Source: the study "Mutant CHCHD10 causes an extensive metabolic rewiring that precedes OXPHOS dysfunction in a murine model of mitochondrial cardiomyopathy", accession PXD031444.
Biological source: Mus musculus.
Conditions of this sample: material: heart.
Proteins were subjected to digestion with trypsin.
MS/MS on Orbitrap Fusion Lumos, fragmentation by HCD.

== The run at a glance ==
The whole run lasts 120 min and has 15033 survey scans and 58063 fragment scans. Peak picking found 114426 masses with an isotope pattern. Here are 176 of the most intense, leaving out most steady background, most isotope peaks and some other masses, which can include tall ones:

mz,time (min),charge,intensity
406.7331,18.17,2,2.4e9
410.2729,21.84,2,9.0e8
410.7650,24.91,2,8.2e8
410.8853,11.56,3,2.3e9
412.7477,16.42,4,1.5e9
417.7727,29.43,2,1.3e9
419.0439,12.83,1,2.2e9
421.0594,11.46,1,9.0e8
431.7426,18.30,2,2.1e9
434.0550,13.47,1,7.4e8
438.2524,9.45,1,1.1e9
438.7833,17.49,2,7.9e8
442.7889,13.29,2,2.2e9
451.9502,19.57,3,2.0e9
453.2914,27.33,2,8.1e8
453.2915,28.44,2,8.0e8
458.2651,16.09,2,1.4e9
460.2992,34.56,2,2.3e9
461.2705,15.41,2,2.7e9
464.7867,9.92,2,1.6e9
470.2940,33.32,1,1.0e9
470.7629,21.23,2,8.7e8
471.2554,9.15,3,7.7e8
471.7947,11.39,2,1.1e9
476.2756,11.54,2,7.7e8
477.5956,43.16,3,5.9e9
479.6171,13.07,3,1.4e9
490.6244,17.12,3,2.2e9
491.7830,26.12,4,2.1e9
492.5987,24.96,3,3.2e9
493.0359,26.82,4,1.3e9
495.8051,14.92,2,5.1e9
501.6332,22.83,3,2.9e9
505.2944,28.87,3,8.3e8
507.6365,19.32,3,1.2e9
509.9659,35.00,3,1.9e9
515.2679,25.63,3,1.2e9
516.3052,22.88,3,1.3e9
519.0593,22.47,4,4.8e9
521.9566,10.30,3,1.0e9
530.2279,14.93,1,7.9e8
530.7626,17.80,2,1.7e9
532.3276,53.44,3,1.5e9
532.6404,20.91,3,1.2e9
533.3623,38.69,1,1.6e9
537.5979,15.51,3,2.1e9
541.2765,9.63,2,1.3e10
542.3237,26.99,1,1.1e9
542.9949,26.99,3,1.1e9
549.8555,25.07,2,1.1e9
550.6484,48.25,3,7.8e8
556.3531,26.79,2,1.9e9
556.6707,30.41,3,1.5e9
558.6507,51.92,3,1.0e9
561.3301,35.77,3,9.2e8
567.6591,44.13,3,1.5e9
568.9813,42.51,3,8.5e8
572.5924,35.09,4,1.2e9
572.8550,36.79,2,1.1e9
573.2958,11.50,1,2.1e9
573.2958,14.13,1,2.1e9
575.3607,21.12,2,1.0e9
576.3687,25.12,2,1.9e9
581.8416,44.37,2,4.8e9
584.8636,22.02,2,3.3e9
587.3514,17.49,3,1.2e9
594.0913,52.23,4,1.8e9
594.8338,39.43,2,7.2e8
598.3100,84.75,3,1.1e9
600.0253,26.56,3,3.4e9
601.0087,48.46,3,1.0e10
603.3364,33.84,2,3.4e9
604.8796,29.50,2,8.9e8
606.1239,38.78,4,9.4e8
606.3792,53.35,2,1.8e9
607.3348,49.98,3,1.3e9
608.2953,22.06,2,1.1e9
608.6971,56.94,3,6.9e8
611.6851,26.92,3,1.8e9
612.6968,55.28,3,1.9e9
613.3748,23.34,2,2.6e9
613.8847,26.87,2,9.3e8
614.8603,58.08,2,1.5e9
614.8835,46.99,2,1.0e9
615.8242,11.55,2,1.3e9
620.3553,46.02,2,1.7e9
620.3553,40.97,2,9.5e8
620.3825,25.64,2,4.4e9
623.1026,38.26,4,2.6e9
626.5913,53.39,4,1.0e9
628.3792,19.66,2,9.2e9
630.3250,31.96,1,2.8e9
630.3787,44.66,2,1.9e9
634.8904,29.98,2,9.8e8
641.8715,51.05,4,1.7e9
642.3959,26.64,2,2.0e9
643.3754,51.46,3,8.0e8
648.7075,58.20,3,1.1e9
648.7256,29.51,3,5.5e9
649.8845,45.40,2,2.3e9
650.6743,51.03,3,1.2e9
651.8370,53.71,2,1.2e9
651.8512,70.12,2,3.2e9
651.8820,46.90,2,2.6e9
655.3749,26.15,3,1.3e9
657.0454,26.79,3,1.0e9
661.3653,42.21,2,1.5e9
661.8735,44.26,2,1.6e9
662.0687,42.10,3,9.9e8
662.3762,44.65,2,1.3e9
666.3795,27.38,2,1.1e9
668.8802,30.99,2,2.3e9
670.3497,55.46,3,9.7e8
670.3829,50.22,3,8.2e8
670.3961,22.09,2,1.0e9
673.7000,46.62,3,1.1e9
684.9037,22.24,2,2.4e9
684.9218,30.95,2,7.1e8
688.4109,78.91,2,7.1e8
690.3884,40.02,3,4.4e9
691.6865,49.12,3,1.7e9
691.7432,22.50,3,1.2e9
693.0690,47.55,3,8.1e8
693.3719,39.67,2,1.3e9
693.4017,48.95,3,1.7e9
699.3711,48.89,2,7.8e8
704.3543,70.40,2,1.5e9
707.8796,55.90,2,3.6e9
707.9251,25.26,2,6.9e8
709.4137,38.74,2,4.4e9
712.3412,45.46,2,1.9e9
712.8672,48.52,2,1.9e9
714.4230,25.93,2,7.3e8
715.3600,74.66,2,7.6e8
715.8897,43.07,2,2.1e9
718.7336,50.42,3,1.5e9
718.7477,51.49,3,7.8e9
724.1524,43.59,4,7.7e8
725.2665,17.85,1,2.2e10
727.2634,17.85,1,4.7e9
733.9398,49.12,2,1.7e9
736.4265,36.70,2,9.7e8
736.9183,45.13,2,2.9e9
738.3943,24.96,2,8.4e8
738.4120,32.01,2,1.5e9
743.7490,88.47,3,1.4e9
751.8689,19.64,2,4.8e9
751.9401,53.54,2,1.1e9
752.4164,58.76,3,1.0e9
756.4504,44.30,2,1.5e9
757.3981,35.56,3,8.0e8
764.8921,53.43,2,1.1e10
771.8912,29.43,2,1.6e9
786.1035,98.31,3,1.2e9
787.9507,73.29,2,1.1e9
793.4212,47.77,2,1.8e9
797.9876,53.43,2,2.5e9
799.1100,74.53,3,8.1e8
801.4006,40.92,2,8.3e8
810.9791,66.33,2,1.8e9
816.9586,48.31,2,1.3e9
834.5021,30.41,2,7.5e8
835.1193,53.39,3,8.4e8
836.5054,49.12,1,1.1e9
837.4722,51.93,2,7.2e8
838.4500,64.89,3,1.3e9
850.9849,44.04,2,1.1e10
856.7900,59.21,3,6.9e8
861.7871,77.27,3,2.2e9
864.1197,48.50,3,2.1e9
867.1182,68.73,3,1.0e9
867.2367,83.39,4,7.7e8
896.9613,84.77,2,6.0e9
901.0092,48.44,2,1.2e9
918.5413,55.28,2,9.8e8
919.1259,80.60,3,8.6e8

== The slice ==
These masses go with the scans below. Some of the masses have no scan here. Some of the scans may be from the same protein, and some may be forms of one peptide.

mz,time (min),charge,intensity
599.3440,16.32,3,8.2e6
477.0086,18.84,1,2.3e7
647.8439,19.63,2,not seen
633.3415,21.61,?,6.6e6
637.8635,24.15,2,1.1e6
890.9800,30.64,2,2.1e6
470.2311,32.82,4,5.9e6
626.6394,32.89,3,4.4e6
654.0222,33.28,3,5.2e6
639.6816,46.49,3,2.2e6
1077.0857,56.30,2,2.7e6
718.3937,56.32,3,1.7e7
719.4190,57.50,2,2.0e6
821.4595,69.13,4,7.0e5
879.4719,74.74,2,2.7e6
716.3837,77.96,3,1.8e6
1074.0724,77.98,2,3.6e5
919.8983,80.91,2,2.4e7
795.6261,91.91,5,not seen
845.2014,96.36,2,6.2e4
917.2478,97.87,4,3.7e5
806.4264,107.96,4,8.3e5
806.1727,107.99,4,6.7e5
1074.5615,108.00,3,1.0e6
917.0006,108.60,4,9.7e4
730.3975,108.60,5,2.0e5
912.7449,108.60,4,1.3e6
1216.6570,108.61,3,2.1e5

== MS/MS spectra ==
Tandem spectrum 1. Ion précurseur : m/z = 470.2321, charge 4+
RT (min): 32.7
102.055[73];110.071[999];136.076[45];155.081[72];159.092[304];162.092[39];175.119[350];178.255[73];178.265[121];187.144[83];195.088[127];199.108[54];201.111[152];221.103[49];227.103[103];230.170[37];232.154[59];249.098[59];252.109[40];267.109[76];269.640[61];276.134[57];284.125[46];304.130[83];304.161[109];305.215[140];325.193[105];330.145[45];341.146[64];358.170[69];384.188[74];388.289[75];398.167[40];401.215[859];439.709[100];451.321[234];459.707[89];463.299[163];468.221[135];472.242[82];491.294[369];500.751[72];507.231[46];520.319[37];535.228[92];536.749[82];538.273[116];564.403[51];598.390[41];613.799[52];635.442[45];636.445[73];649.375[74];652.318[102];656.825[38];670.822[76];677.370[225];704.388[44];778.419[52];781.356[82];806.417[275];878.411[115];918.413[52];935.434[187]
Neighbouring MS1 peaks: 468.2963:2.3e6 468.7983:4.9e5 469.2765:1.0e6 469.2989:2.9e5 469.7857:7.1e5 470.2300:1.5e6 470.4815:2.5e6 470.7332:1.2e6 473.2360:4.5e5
Interpretation: (+304.21)-WWEHGPENHPER
Estimated confidence: 0.99
Alternative assignments: none
Peaks accounted for: 102.06 = Imm-E, 110.07 = Imm-H, 155.08 = GP internal, 159.09 = Imm-W, 175.12 = y1, 195.09 = HG internal, 199.11 = PE-CO internal, 201.11 = y3++, 227.10 = PE internal, 249.10 = EH-H2O internal, 252.11 = NH internal, 267.11 = EH internal, 269.64 = y4++, 284.13 = GPE internal, 304.16 = y2, 305.22 = tag ion, 341.15 = PEN internal, 358.17 = y9+++, 384.19 = y3-NH3, 398.17 = GPEN internal, 401.22 = y3, 439.71 = y7++, 459.71 = y8-NH3++, 463.30 = a1, 468.22 = y8++, 472.24 = b4++, 491.29 = b1, 500.75 = b5++, 536.75 = y9++, 538.27 = y4, 613.80 = b7++, 649.38 = a2, 652.32 = y5, 670.82 = b8++, 677.37 = b2, 778.42 = a3, 781.36 = y6, 806.42 = b3, 878.41 = y7, 918.41 = y8-NH3, 935.43 = y8

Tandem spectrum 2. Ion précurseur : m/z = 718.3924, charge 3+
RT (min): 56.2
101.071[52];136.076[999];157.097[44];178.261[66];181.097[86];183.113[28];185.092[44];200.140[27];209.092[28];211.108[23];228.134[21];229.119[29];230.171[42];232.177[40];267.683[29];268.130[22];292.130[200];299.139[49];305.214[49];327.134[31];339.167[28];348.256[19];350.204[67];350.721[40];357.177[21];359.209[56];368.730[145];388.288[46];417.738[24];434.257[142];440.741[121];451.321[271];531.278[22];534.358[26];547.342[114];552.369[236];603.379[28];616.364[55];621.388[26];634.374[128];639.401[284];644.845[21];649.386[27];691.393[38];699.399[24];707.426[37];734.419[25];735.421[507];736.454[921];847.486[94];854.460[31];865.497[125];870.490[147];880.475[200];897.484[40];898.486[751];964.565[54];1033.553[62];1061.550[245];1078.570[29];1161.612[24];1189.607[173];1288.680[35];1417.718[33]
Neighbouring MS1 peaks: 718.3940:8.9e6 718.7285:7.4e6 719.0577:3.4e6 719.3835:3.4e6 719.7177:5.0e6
Interpretation: (+304.21)-ELSTYYQVEPSTK(+304.21)
Estimated confidence: 0.99
Alternative assignments: none
Peaks accounted for: 101.07 = Imm-Q, 136.08 = Imm-Y, 157.10 = PS-CO internal, 185.09 = PS internal, 200.14 = QV-CO internal, 211.11 = VE-H2O internal, 228.13 = QV internal, 229.12 = VE internal, 267.68 = y2-H2O++, 292.13 = YQ internal, 299.14 = YY-CO internal, 305.21 = tag ion, 327.13 = YY internal, 339.17 = QVE-H2O internal, 357.18 = QVE internal, 368.73 = y4++, 434.26 = b1, 451.32 = y1, 534.36 = y2-H2O, 547.34 = b2, 552.37 = y2, 616.36 = b3-H2O, 621.39 = y3-H2O, 634.37 = b3, 639.40 = y3, 707.43 = a4, 735.42 = b4, 736.45 = y4, 847.49 = y5-H2O, 865.50 = y5, 870.49 = a5, 880.48 = b5-H2O, 898.49 = b5, 964.57 = y6, 1033.55 = a6, 1061.55 = b6, 1161.61 = a7, 1189.61 = b7, 1288.68 = b8, 1417.72 = b9

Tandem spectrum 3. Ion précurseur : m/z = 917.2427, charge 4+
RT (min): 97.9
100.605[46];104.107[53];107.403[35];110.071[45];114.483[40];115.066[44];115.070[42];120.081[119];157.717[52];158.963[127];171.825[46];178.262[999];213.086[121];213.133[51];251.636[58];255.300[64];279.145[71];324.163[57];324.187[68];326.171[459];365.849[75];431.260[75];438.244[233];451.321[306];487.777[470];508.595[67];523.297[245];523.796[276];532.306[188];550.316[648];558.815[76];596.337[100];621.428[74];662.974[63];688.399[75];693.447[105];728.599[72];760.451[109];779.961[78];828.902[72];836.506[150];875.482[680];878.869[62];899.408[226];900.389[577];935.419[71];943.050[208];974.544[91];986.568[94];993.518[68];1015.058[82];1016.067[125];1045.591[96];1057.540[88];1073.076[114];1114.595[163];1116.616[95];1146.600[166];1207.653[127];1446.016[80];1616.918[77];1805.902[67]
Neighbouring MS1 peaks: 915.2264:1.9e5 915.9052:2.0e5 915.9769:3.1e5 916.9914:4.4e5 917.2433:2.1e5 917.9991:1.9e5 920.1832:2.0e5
Interpretation: (+304.21)-GSTPLDVAAASVM(+15.99)DNNELALALREPDLEK(+304.21) with an M+2 precursor
Estimated confidence: 0.70
Alternative assignments: (+304.21)-GSTPLDVAAASVM(+15.99)DN(+0.98)NELALALREPDLEK(+304.21) with an M+1 precursor (prob. 0.10); (+304.21)-GSTPLDVAAASVM(+15.99)DNN(+0.98)ELALALREPDLEK(+304.21) with an M+1 precursor (prob. 0.10)
Peaks accounted for, taking the likeliest candidate: 326.17 = PLD internal, 431.26 = b2-H2O, 451.32 = y1, 532.31 = b3-H2O, 550.32 = b3, 693.45 = y3, 760.45 = b5, 779.96 = y11++, 836.51 = y12++, 875.48 = b6, 974.54 = b7, 1015.06 = y15++, 1045.59 = b8, 1116.62 = b9

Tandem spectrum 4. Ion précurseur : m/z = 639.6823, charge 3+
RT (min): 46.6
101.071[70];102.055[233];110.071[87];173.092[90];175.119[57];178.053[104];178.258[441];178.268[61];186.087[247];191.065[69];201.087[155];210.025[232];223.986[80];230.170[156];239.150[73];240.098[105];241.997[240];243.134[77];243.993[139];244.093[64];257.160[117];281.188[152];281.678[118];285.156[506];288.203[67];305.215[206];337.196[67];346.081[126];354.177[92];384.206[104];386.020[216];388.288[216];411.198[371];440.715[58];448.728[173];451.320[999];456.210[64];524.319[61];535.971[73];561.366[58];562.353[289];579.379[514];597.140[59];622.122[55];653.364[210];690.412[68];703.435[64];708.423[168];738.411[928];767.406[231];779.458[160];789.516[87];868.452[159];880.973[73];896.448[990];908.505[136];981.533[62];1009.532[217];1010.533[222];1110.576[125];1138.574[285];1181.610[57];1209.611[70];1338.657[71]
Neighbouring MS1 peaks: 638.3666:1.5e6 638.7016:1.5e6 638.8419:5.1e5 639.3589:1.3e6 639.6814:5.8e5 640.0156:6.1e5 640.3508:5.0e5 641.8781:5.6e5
Interpretation: unidentified

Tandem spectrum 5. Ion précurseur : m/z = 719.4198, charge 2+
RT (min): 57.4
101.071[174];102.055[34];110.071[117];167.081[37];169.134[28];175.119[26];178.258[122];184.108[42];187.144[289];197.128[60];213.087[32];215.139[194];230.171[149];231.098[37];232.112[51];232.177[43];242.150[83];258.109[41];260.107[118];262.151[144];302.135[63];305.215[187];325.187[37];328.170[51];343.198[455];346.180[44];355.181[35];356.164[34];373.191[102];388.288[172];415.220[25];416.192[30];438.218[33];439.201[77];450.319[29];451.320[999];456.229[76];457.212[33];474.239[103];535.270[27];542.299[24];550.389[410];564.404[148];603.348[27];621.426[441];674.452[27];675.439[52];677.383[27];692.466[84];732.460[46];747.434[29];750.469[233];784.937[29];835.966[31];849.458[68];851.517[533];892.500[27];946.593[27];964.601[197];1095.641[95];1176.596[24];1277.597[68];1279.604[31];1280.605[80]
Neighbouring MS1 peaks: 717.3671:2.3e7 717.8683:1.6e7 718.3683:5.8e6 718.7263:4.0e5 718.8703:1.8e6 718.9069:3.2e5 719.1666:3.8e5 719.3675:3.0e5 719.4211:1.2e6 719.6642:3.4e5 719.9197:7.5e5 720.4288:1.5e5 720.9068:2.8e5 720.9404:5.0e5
Interpretation: TIQMLTEAVK(+304.21)
Estimated confidence: 0.99
Alternative assignments: none
Peaks accounted for: 101.07 = Imm-Q, 102.06 = Imm-E, 187.14 = a2, 197.13 = b2-H2O, 213.09 = TE-H2O internal, 215.14 = b2, 231.10 = TE internal, 232.11 = QM-CO internal, 242.15 = IQ internal, 260.11 = QM internal, 302.14 = TEA internal, 305.22 = tag ion, 325.19 = b3-H2O, 328.17 = MLT-H2O internal, 343.20 = b3, 346.18 = MLT internal, 373.19 = IQM internal, 415.22 = LTEA internal, 451.32 = y1, 456.23 = b4-H2O, 457.21 = b4-NH3, 474.24 = b4, 550.39 = y2, 603.35 = y8-H2O++, 621.43 = y3, 732.46 = y4-H2O, 750.47 = y4, 851.52 = y5, 946.59 = y6-H2O, 964.60 = y6, 1095.64 = y7

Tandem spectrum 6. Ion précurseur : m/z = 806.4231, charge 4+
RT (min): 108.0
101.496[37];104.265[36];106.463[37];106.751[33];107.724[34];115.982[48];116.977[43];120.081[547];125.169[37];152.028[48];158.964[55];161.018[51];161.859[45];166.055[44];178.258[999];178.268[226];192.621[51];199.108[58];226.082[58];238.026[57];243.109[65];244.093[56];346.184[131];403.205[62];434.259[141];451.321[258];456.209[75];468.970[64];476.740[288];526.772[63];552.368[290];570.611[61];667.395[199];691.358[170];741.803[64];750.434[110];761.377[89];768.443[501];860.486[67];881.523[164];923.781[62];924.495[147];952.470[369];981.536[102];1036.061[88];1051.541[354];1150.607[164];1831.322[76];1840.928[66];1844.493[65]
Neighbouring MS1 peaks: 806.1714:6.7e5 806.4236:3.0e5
Interpretation: (+304.21)-EEQNFVVQNEINNMSFLITDTK(+304.21) with an M+1 precursor
Estimated confidence: 0.85
Alternative assignments: none
Peaks accounted for: 120.08 = Imm-F, 226.08 = NE-H2O internal, 243.11 = QN internal, 244.09 = NE internal, 434.26 = b1, 451.32 = y1, 552.37 = y2, 667.40 = y3, 691.36 = b3, 750.43 = y4-H2O, 768.44 = y4, 881.52 = y5, 952.47 = b5, 1051.54 = b6, 1150.61 = b7

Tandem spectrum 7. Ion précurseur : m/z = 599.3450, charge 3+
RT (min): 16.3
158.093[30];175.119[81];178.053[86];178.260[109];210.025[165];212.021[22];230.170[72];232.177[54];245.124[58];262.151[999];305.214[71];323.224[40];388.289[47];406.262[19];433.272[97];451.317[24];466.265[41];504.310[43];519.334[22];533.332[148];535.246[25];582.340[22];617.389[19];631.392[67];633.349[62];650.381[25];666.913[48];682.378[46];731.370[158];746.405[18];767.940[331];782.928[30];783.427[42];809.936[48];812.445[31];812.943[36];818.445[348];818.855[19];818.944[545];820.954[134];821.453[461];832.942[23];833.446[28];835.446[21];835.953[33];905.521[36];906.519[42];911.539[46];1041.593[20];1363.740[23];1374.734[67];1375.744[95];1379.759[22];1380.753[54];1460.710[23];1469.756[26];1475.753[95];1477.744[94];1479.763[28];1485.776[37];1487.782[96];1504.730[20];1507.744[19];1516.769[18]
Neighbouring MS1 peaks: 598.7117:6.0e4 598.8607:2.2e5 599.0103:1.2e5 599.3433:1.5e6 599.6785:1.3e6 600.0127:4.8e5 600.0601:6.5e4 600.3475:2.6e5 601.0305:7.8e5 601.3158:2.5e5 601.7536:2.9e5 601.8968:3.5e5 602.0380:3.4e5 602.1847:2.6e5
Interpretation: (+304.21)-QAEK(+304.21)PVASDSR
Estimated confidence: 0.99
Alternative assignments: none
Peaks accounted for: 158.09 = y1-NH3, 175.12 = y1, 245.12 = y2-NH3, 262.15 = y2, 305.21 = tag ion, 433.27 = b1, 504.31 = b2, 533.33 = b4++, 535.25 = y5, 582.34 = y8++, 631.39 = b6++, 633.35 = b3, 666.91 = b7++, 682.38 = y10++, 731.37 = y7, 767.94 = b9++, 1363.74 = y10

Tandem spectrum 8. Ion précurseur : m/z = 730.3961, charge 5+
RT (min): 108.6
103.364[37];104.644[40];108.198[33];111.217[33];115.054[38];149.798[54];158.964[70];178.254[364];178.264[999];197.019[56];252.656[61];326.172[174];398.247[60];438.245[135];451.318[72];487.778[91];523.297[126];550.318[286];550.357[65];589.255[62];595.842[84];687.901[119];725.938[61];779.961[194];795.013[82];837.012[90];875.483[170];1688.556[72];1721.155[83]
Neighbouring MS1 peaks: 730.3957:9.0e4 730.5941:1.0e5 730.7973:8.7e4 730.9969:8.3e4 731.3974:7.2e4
Interpretation: (+304.21)-GSTPLDVAAASVMDNNELALALREPDLEK(+304.21)
Estimated confidence: 0.60
Alternative assignments: none
Peaks accounted for: 326.17 = PLD internal, 451.32 = y1, 550.32 = b3, 595.84 = y7++, 687.90 = y9++, 779.96 = y11++, 875.48 = b6

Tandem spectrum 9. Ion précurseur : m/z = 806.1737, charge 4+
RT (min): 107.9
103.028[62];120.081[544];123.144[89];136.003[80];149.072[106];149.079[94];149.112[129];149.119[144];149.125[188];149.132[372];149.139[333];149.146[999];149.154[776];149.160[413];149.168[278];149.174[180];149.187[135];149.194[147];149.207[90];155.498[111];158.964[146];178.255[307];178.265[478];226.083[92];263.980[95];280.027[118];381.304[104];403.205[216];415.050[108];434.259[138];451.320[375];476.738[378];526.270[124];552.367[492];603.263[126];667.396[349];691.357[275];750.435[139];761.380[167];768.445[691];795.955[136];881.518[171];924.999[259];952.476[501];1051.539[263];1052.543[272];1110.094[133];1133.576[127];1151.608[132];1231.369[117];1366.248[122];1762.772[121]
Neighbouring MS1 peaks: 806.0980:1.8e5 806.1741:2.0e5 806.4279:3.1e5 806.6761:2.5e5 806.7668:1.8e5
Interpretation: (+304.21)-EEQNFVVQNEINNMSFLITDTK(+304.21)
Estimated confidence: 0.90
Alternative assignments: none
Peaks accounted for: 120.08 = Imm-F, 434.26 = b1, 451.32 = y1, 552.37 = y2, 667.40 = y3, 691.36 = b3, 750.44 = y4-H2O, 768.45 = y4, 881.52 = y5, 952.48 = b5, 1051.54 = b6, 1052.54 = b6 M+1, 1133.58 = b7-NH3

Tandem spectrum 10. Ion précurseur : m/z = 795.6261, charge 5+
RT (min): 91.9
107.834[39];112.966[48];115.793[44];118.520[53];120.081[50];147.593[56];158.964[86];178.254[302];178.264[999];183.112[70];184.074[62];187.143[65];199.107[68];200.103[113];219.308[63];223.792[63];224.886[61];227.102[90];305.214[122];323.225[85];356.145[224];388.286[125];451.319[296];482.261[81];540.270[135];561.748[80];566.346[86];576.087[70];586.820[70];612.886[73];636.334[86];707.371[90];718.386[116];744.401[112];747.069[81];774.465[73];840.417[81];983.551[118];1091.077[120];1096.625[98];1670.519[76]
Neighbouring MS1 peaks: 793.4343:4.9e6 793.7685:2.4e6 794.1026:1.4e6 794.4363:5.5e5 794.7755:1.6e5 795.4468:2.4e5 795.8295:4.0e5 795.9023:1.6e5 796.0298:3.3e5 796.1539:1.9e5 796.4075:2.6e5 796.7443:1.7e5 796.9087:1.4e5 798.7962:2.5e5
Interpretation: unassigned

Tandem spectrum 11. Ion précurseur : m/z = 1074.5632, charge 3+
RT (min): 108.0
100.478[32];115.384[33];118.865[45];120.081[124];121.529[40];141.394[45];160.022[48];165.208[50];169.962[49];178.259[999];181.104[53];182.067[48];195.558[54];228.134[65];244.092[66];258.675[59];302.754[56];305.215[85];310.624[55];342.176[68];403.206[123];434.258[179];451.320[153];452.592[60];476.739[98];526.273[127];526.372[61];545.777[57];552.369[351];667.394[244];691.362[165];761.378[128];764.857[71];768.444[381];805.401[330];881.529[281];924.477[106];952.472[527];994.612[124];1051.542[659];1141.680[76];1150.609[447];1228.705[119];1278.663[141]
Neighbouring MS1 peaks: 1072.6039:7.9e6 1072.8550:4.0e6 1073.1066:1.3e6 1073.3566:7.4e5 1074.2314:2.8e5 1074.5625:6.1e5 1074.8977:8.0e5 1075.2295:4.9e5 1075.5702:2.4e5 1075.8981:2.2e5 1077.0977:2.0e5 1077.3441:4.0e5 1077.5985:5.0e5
The same neutral mass as scan 9, at another charge and at about the same time. The peaks in common include that scan's b3, b5, b6, y1, y2, y3, y4 and y5.
Interpretation: (+304.21)-EEQNFVVQNEINNMSFLITDTK(+304.21)
Estimated confidence: 0.99
Alternative assignments: none
Peaks accounted for: 120.08 = Imm-F, 228.13 = VQ internal, 244.09 = NE internal, 305.22 = tag ion, 342.18 = VQN internal, 434.26 = b1, 451.32 = y1, 552.37 = y2, 667.39 = y3, 691.36 = b3, 768.44 = y4, 805.40 = b4, 881.53 = y5, 924.48 = a5, 952.47 = b5, 994.61 = y6, 1051.54 = b6, 1141.68 = y7, 1150.61 = b7, 1228.71 = y8, 1278.66 = b8

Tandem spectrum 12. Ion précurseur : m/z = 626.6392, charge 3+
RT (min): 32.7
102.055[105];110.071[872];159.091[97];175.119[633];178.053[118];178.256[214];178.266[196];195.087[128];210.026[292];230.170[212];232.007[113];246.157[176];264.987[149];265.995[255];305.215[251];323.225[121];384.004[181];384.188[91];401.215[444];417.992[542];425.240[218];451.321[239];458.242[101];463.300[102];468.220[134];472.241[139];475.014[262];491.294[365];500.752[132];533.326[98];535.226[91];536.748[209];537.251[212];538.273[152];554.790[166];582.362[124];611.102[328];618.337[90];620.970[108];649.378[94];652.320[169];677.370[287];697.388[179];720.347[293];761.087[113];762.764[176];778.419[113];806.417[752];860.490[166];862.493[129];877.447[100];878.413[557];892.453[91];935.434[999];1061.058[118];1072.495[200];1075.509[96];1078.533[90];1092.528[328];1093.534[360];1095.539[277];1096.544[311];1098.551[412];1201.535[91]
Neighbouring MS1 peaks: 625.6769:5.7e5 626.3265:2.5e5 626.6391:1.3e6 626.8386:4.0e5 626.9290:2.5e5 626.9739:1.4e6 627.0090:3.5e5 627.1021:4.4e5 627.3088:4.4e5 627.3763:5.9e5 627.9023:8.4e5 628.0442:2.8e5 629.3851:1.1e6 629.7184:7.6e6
Same neutral mass as scan 1, at another charge and at about the same time. Shared peaks include scan 1's y1, y3, y4, y5, y7, y8, y8++ and y9++.
Interpretation: (+304.21)-WWEHGPENHPER
Estimated confidence: 0.99
Alternative assignments: none
Peaks accounted for: 102.06 = Imm-E, 110.07 = Imm-H, 159.09 = Imm-W, 175.12 = y1, 195.09 = HG internal, 305.22 = tag ion, 384.19 = y3-NH3, 401.22 = y3, 463.30 = a1, 468.22 = y8++, 472.24 = b4++, 491.29 = b1, 500.75 = b5++, 536.75 = y9++, 537.25 = y9++ M+1, 538.27 = y4, 649.38 = a2, 652.32 = y5, 677.37 = b2, 778.42 = a3, 806.42 = b3, 878.41 = y7, 935.43 = y8, 1072.50 = y9, 1201.54 = y10

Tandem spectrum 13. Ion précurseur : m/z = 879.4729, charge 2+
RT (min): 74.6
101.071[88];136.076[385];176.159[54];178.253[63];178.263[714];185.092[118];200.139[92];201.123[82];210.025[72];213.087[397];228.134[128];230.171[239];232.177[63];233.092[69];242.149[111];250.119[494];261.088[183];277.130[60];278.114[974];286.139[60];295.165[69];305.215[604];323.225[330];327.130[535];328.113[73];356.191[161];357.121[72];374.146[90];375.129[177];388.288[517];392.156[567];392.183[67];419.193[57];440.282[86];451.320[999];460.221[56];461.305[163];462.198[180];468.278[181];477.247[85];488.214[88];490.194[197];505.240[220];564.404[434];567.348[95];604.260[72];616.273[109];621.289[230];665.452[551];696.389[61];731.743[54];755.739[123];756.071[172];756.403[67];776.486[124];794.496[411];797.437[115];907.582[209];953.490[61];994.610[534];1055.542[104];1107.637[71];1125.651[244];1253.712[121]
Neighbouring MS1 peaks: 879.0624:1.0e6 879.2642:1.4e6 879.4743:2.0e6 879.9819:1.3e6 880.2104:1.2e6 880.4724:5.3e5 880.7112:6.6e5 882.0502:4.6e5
Interpretation: NYNLQMSLETLK(+304.21)
Estimated confidence: 0.99
Alternative assignments: none
Peaks accounted for: 101.07 = Imm-Q, 136.08 = Imm-Y, 200.14 = NL-CO internal, 201.12 = SL internal, 228.13 = NL internal, 242.15 = LQ internal, 250.12 = a2, 261.09 = b2-NH3, 278.11 = b2, 305.22 = tag ion, 356.19 = NLQ internal, 374.15 = b3-H2O, 375.13 = b3-NH3, 392.16 = b3, 451.32 = y1, 460.22 = LQMS internal, 477.25 = a4, 488.21 = b4-NH3, 505.24 = b4, 564.40 = y2, 616.27 = b5-NH3, 665.45 = y3, 776.49 = y4-H2O, 794.50 = y4, 907.58 = y5, 994.61 = y6, 1107.64 = y7-H2O, 1125.65 = y7, 1253.71 = y8

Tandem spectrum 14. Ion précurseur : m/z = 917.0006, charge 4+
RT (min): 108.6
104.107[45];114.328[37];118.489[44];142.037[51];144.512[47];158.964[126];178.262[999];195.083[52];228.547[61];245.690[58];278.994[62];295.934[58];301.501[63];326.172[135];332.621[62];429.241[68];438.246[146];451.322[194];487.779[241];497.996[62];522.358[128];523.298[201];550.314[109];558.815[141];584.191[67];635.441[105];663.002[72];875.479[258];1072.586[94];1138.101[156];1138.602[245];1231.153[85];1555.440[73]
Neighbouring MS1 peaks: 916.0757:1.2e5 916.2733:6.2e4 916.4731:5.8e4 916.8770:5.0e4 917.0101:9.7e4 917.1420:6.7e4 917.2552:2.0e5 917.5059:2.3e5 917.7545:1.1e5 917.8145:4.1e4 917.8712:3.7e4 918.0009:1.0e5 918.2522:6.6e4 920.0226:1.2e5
Interpretation: (+304.21)-GSTPLDVAAASVM(+15.99)DNNELALALREPDLEK(+304.21) with an M+1 precursor
Estimated confidence: 0.55
Alternative assignments: none
Peaks accounted for: 451.32 = y1, 550.31 = b3, 875.48 = b6, 1072.59 = y16++

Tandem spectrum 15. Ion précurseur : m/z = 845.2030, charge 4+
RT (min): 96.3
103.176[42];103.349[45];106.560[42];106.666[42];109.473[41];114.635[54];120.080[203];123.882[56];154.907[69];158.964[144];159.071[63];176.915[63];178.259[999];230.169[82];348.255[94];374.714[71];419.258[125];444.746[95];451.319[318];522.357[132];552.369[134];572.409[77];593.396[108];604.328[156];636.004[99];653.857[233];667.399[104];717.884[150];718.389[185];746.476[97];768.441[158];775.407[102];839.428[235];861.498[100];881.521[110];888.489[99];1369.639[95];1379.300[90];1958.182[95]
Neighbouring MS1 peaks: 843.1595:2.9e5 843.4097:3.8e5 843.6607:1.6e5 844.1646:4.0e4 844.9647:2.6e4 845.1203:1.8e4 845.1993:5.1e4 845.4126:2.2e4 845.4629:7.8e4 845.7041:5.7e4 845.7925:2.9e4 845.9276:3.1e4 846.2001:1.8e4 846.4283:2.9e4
Against scan 11, the neutral mass is about 156.12 Da heavier. The peaks in common include that scan's y1, y2, y3, y4 and y5.
Interpretation: (+304.21)-REEQNFVVQNEINNMSFLITDTK(+304.21)
Estimated confidence: 0.90
Alternative assignments: none
Peaks accounted for: 120.08 = Imm-F, 451.32 = y1, 552.37 = y2, 604.33 = b7++, 653.86 = b8++, 667.40 = y3, 717.88 = b9++, 718.39 = b9++ M+1, 768.44 = y4, 839.43 = b11++, 881.52 = y5

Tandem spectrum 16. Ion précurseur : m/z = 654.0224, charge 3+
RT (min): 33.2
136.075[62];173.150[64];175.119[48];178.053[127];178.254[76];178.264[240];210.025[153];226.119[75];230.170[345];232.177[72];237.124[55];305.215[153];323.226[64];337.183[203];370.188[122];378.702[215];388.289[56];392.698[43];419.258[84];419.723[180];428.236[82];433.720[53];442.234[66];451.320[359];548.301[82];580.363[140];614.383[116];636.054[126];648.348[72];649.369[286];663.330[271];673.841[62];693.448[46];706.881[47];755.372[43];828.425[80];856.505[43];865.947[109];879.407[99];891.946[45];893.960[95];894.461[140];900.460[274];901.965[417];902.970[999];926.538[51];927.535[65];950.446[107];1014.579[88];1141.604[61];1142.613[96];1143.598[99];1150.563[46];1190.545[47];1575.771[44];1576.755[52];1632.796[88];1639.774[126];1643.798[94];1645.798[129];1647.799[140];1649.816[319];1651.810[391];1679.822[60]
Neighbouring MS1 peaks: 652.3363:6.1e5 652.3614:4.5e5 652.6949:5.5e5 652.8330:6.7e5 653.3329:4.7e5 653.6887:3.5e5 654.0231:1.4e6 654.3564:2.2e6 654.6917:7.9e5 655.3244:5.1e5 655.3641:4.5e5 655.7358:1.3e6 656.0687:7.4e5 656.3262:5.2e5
Interpretation: (+304.21)-GGEDSSSRGERSK(+304.21)
Estimated confidence: 0.25
Alternative assignments: none
Peaks accounted for: 305.22 = tag ion, 419.26 = b2, 451.32 = y1, 548.30 = b3, 648.35 = parent-NH3+++, 649.37 = y9++, 663.33 = b4, 706.88 = y10++, 755.37 = b12++

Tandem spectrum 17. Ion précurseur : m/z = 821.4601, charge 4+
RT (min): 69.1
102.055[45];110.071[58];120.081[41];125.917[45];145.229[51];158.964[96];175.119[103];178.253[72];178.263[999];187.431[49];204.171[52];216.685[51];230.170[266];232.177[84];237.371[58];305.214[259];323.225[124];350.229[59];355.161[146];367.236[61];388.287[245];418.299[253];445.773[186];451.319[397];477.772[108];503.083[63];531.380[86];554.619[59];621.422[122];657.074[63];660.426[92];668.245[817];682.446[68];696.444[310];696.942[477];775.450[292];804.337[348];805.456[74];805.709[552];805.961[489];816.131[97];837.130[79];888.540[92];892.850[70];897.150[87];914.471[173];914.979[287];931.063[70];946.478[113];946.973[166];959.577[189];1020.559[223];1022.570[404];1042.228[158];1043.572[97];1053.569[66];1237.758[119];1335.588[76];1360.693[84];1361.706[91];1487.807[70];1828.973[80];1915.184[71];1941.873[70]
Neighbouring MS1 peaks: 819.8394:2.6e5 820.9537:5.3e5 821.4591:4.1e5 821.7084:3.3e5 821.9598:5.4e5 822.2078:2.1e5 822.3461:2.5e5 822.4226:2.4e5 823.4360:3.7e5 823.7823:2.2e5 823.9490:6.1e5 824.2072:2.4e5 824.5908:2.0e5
Interpretation: (+304.21)-LIEDLAK(+304.21)PGAELPEEDEAM(+15.99)K(+304.21)R
Estimated confidence: 0.90
Alternative assignments: none
Peaks accounted for: 102.06 = Imm-E, 175.12 = y1, 305.21 = tag ion, 418.30 = b1, 445.77 = y5-CH4SO++, 477.77 = y5++, 531.38 = b2, 660.43 = b3, 696.44 = b7++, 696.94 = b7++ M+1, 775.45 = b4, 805.46 = parent-CH4SO++++, 888.54 = b5, 914.47 = y14-CH4SO++, 914.98 = y14-CH4SO++ M+1, 946.48 = y14++, 946.97 = y14++ M+1, 959.58 = b6

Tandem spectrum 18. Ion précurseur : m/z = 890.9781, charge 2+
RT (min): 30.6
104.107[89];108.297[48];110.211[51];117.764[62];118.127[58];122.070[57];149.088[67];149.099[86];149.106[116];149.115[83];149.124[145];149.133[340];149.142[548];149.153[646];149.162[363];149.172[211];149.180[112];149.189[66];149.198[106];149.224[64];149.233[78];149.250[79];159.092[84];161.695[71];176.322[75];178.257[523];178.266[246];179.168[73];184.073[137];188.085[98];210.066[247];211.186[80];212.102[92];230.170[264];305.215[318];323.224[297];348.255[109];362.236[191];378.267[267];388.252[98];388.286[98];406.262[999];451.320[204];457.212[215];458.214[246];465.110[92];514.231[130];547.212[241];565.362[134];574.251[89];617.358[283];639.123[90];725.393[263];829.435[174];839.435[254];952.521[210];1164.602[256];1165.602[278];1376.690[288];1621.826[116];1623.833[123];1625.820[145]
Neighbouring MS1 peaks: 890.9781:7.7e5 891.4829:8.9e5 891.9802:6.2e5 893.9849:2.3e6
Interpretation: (+304.21)-TPNPDINC(+57.02)NK(+304.21)
Estimated confidence: 0.99
Alternative assignments: none
Peaks accounted for: 305.22 = tag ion, 378.27 = a1, 406.26 = b1, 451.32 = y1, 565.36 = y2, 617.36 = b3, 725.39 = y3, 829.44 = b5, 839.44 = y4, 952.52 = y5, 1164.60 = y7, 1165.60 = y7 M+1

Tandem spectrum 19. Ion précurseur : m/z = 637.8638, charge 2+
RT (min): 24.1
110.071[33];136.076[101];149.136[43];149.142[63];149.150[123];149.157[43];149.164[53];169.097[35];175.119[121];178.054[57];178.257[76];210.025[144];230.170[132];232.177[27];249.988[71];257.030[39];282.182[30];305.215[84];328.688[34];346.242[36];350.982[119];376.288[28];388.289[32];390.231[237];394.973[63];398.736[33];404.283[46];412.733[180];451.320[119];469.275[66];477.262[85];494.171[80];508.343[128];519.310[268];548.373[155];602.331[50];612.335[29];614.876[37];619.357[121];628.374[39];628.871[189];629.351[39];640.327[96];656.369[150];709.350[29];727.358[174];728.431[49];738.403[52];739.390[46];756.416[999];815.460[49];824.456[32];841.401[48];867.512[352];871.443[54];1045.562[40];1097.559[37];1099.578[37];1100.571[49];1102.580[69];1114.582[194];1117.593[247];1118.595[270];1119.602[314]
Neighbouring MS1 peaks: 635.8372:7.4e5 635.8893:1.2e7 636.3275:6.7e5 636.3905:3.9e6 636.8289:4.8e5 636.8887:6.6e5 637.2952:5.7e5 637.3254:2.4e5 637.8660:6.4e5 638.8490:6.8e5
Interpretation: (+304.21)-VDHPALYR
Estimated confidence: 0.99
Alternative assignments: none
Peaks accounted for: 110.07 = Imm-H, 136.08 = Imm-Y, 175.12 = y1, 282.18 = PAL internal, 305.22 = tag ion, 376.29 = a1, 404.28 = b1, 412.73 = b5++, 469.28 = b6++, 519.31 = b2, 602.33 = y5-NH3, 619.36 = y5, 628.37 = a3, 629.35 = parent-NH3++, 656.37 = b3, 739.39 = y6-NH3, 756.42 = y6, 824.46 = b5, 871.44 = y7

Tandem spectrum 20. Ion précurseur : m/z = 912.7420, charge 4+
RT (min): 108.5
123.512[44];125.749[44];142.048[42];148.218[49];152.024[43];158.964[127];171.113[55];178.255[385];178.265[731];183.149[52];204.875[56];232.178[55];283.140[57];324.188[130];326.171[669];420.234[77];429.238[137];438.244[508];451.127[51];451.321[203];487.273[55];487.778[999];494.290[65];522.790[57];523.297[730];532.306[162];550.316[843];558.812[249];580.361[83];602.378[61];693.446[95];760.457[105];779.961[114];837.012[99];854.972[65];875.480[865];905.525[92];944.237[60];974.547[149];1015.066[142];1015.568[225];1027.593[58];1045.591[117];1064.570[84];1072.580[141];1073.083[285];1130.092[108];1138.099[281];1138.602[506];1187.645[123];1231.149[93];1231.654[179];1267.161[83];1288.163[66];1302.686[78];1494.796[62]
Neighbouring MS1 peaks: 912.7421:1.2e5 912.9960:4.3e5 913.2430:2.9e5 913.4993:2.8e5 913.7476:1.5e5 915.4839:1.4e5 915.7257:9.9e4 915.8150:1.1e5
Interpretation: (+304.21)-GSTPLDVAAASVMDNNELALALREPDLEK(+304.21)
Estimated confidence: 0.99
Alternative assignments: none
Peaks accounted for: 326.17 = PLD internal, 451.32 = y1, 532.31 = b3-H2O, 550.32 = b3, 580.36 = y2, 693.45 = y3, 760.46 = b5, 779.96 = y11++, 875.48 = b6, 905.53 = y5, 974.55 = b7, 1015.07 = y15++, 1015.57 = y15++ M+1, 1045.59 = b8, 1072.58 = y16++, 1073.08 = y16++ M+1, 1138.10 = y17++, 1138.60 = y17++ M+1, 1231.15 = y19++, 1231.65 = y19++ M+1

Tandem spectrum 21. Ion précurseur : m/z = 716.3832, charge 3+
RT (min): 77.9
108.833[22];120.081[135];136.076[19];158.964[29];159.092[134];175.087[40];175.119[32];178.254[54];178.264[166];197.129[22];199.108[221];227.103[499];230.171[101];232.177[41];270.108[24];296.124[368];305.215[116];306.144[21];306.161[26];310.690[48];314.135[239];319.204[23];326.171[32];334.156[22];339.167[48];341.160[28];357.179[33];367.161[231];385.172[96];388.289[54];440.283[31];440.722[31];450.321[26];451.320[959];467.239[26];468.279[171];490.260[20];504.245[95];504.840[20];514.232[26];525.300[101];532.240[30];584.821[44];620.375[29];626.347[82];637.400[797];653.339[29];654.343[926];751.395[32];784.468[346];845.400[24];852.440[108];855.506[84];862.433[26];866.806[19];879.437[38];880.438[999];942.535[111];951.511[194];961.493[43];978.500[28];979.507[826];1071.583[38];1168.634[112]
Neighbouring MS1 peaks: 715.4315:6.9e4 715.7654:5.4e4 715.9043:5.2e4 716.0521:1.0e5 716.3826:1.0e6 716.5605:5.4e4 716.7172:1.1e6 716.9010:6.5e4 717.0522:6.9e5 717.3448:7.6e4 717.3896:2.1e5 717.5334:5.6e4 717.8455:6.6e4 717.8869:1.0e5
Interpretation: (+304.21)-YGEPEVPESAFWK(+304.21)
Estimated confidence: 0.99
Alternative assignments: none
Peaks accounted for: 120.08 = Imm-F, 136.08 = Imm-Y, 159.09 = Imm-W, 197.13 = VP internal, 199.11 = EP-CO internal, 227.10 = EP internal, 296.12 = PES-H2O internal, 305.22 = tag ion, 306.14 = SAF internal, 306.16 = FW-CO internal, 310.69 = y2-NH3++, 314.14 = PES internal, 319.20 = y2++, 326.17 = PEV internal, 334.16 = FW internal, 385.17 = PESA internal, 440.28 = a1, 451.32 = y1, 468.28 = b1, 525.30 = b2, 532.24 = PESAF internal, 584.82 = y7++, 620.38 = y2-NH3, 626.35 = a3, 637.40 = y2, 654.34 = b3, 751.40 = b4, 784.47 = y3, 852.44 = a5, 855.51 = y4, 862.43 = b5-H2O, 880.44 = b5, 942.54 = y5, 951.51 = a6, 961.49 = b6-H2O, 979.51 = b6, 1071.58 = y6, 1168.63 = y7

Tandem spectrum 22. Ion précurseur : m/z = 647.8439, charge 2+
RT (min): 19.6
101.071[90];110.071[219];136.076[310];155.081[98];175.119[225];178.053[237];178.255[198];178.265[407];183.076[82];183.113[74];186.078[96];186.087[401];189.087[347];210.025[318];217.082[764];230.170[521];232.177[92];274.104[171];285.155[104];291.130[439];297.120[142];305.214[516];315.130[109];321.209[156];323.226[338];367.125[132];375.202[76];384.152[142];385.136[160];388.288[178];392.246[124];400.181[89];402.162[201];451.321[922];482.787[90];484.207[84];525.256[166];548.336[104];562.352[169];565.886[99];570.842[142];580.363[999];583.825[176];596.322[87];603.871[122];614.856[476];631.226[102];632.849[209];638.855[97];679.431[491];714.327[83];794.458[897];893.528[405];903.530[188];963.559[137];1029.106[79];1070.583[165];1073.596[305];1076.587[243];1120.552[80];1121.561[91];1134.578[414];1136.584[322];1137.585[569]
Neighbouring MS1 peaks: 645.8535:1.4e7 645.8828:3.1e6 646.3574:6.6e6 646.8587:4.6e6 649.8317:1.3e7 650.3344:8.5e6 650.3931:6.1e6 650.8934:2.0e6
Interpretation: SEGQVDVEK(+304.21)
Estimated confidence: 0.99
Alternative assignments: none
Peaks accounted for: 101.07 = Imm-Q, 189.09 = a2, 217.08 = b2, 274.10 = b3, 285.16 = GQV internal, 297.12 = EGQ-H2O internal, 305.21 = tag ion, 315.13 = EGQ internal, 384.15 = b4-H2O, 385.14 = b4-NH3, 400.18 = GQVD internal, 402.16 = b4, 451.32 = y1, 484.21 = b5-NH3, 562.35 = y2-H2O, 580.36 = y2, 679.43 = y3, 794.46 = y4, 893.53 = y5

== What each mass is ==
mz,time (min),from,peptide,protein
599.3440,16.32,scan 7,(+304.21)-QAEK(+304.21)PVASDSR,Ryr2
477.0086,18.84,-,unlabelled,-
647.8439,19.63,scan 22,SEGQVDVEK(+304.21),Ryr2
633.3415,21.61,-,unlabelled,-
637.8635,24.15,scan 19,(+304.21)-VDHPALYR,Trmu
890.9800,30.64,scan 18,(+304.21)-TPNPDINC(+57.02)NK(+304.21),Trmu
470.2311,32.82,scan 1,(+304.21)-WWEHGPENHPER,Ryr2
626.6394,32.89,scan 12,(+304.21)-WWEHGPENHPER,Ryr2
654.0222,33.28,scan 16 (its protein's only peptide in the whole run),(+304.21)-GGEDSSSRGERSK(+304.21) (only a guess),"Rbm15, if the peptide is right (rests on one peptide)"
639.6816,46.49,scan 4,unlabelled,-
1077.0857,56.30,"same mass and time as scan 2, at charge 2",(+304.21)-ELSTYYQVEPSTK(+304.21),Ryr2
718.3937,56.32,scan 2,(+304.21)-ELSTYYQVEPSTK(+304.21),Ryr2
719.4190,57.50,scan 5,TIQMLTEAVK(+304.21),Ryr2
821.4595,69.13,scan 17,(+304.21)-LIEDLAK(+304.21)PGAELPEEDEAM(+15.99)K(+304.21)R,Ryr2
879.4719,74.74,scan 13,NYNLQMSLETLK(+304.21),Ryr2
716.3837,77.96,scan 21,(+304.21)-YGEPEVPESAFWK(+304.21),Ryr2
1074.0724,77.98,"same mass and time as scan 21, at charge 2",(+304.21)-YGEPEVPESAFWK(+304.21),Ryr2
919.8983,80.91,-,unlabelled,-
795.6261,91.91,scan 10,unlabelled,-
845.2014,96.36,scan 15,(+304.21)-REEQNFVVQNEINNMSFLITDTK(+304.21),Ryr2
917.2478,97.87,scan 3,(+304.21)-GSTPLDVAAASVM(+15.99)DNNELALALREPDLEK(+304.21) with an M+2 precursor (uncertain),Ryr2
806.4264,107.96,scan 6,(+304.21)-EEQNFVVQNEINNMSFLITDTK(+304.21) with an M+1 precursor,Ryr2
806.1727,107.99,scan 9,(+304.21)-EEQNFVVQNEINNMSFLITDTK(+304.21),Ryr2
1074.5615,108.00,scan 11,(+304.21)-EEQNFVVQNEINNMSFLITDTK(+304.21),Ryr2
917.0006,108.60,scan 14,(+304.21)-GSTPLDVAAASVM(+15.99)DNNELALALREPDLEK(+304.21) with an M+1 precursor (uncertain),"Ryr2, if the peptide is right"
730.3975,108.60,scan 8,(+304.21)-GSTPLDVAAASVMDNNELALALREPDLEK(+304.21) (uncertain),"Ryr2, if the peptide is right"
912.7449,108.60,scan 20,(+304.21)-GSTPLDVAAASVMDNNELALALREPDLEK(+304.21),Ryr2
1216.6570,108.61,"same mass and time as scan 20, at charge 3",(+304.21)-GSTPLDVAAASVMDNNELALALREPDLEK(+304.21),Ryr2

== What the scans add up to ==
- Scans 1, 2, 3, 5, 6, 7, 9, 11, 12, 13, 15, 17, 20, 21 and 22: 11 peptides of Ryanodine receptor 2 (Ryr2, E9Q401). These scans cover residues 89-97, 930-941, 1527-1539, 1792-1801, 2042-2052, 2235-2263, 3248-3259, 3413-3435, 3639-3659 and 4468-4480 of its 4966 residues. Scans 8 and 14 may belong here too.
- Scans 18 and 19: 2 peptides of Mitochondrial tRNA-specific 2-thiouridylase 1 (Trmu, Q9DAT5). These scans cover residues 94-103 and 295-302 of its 417 residues.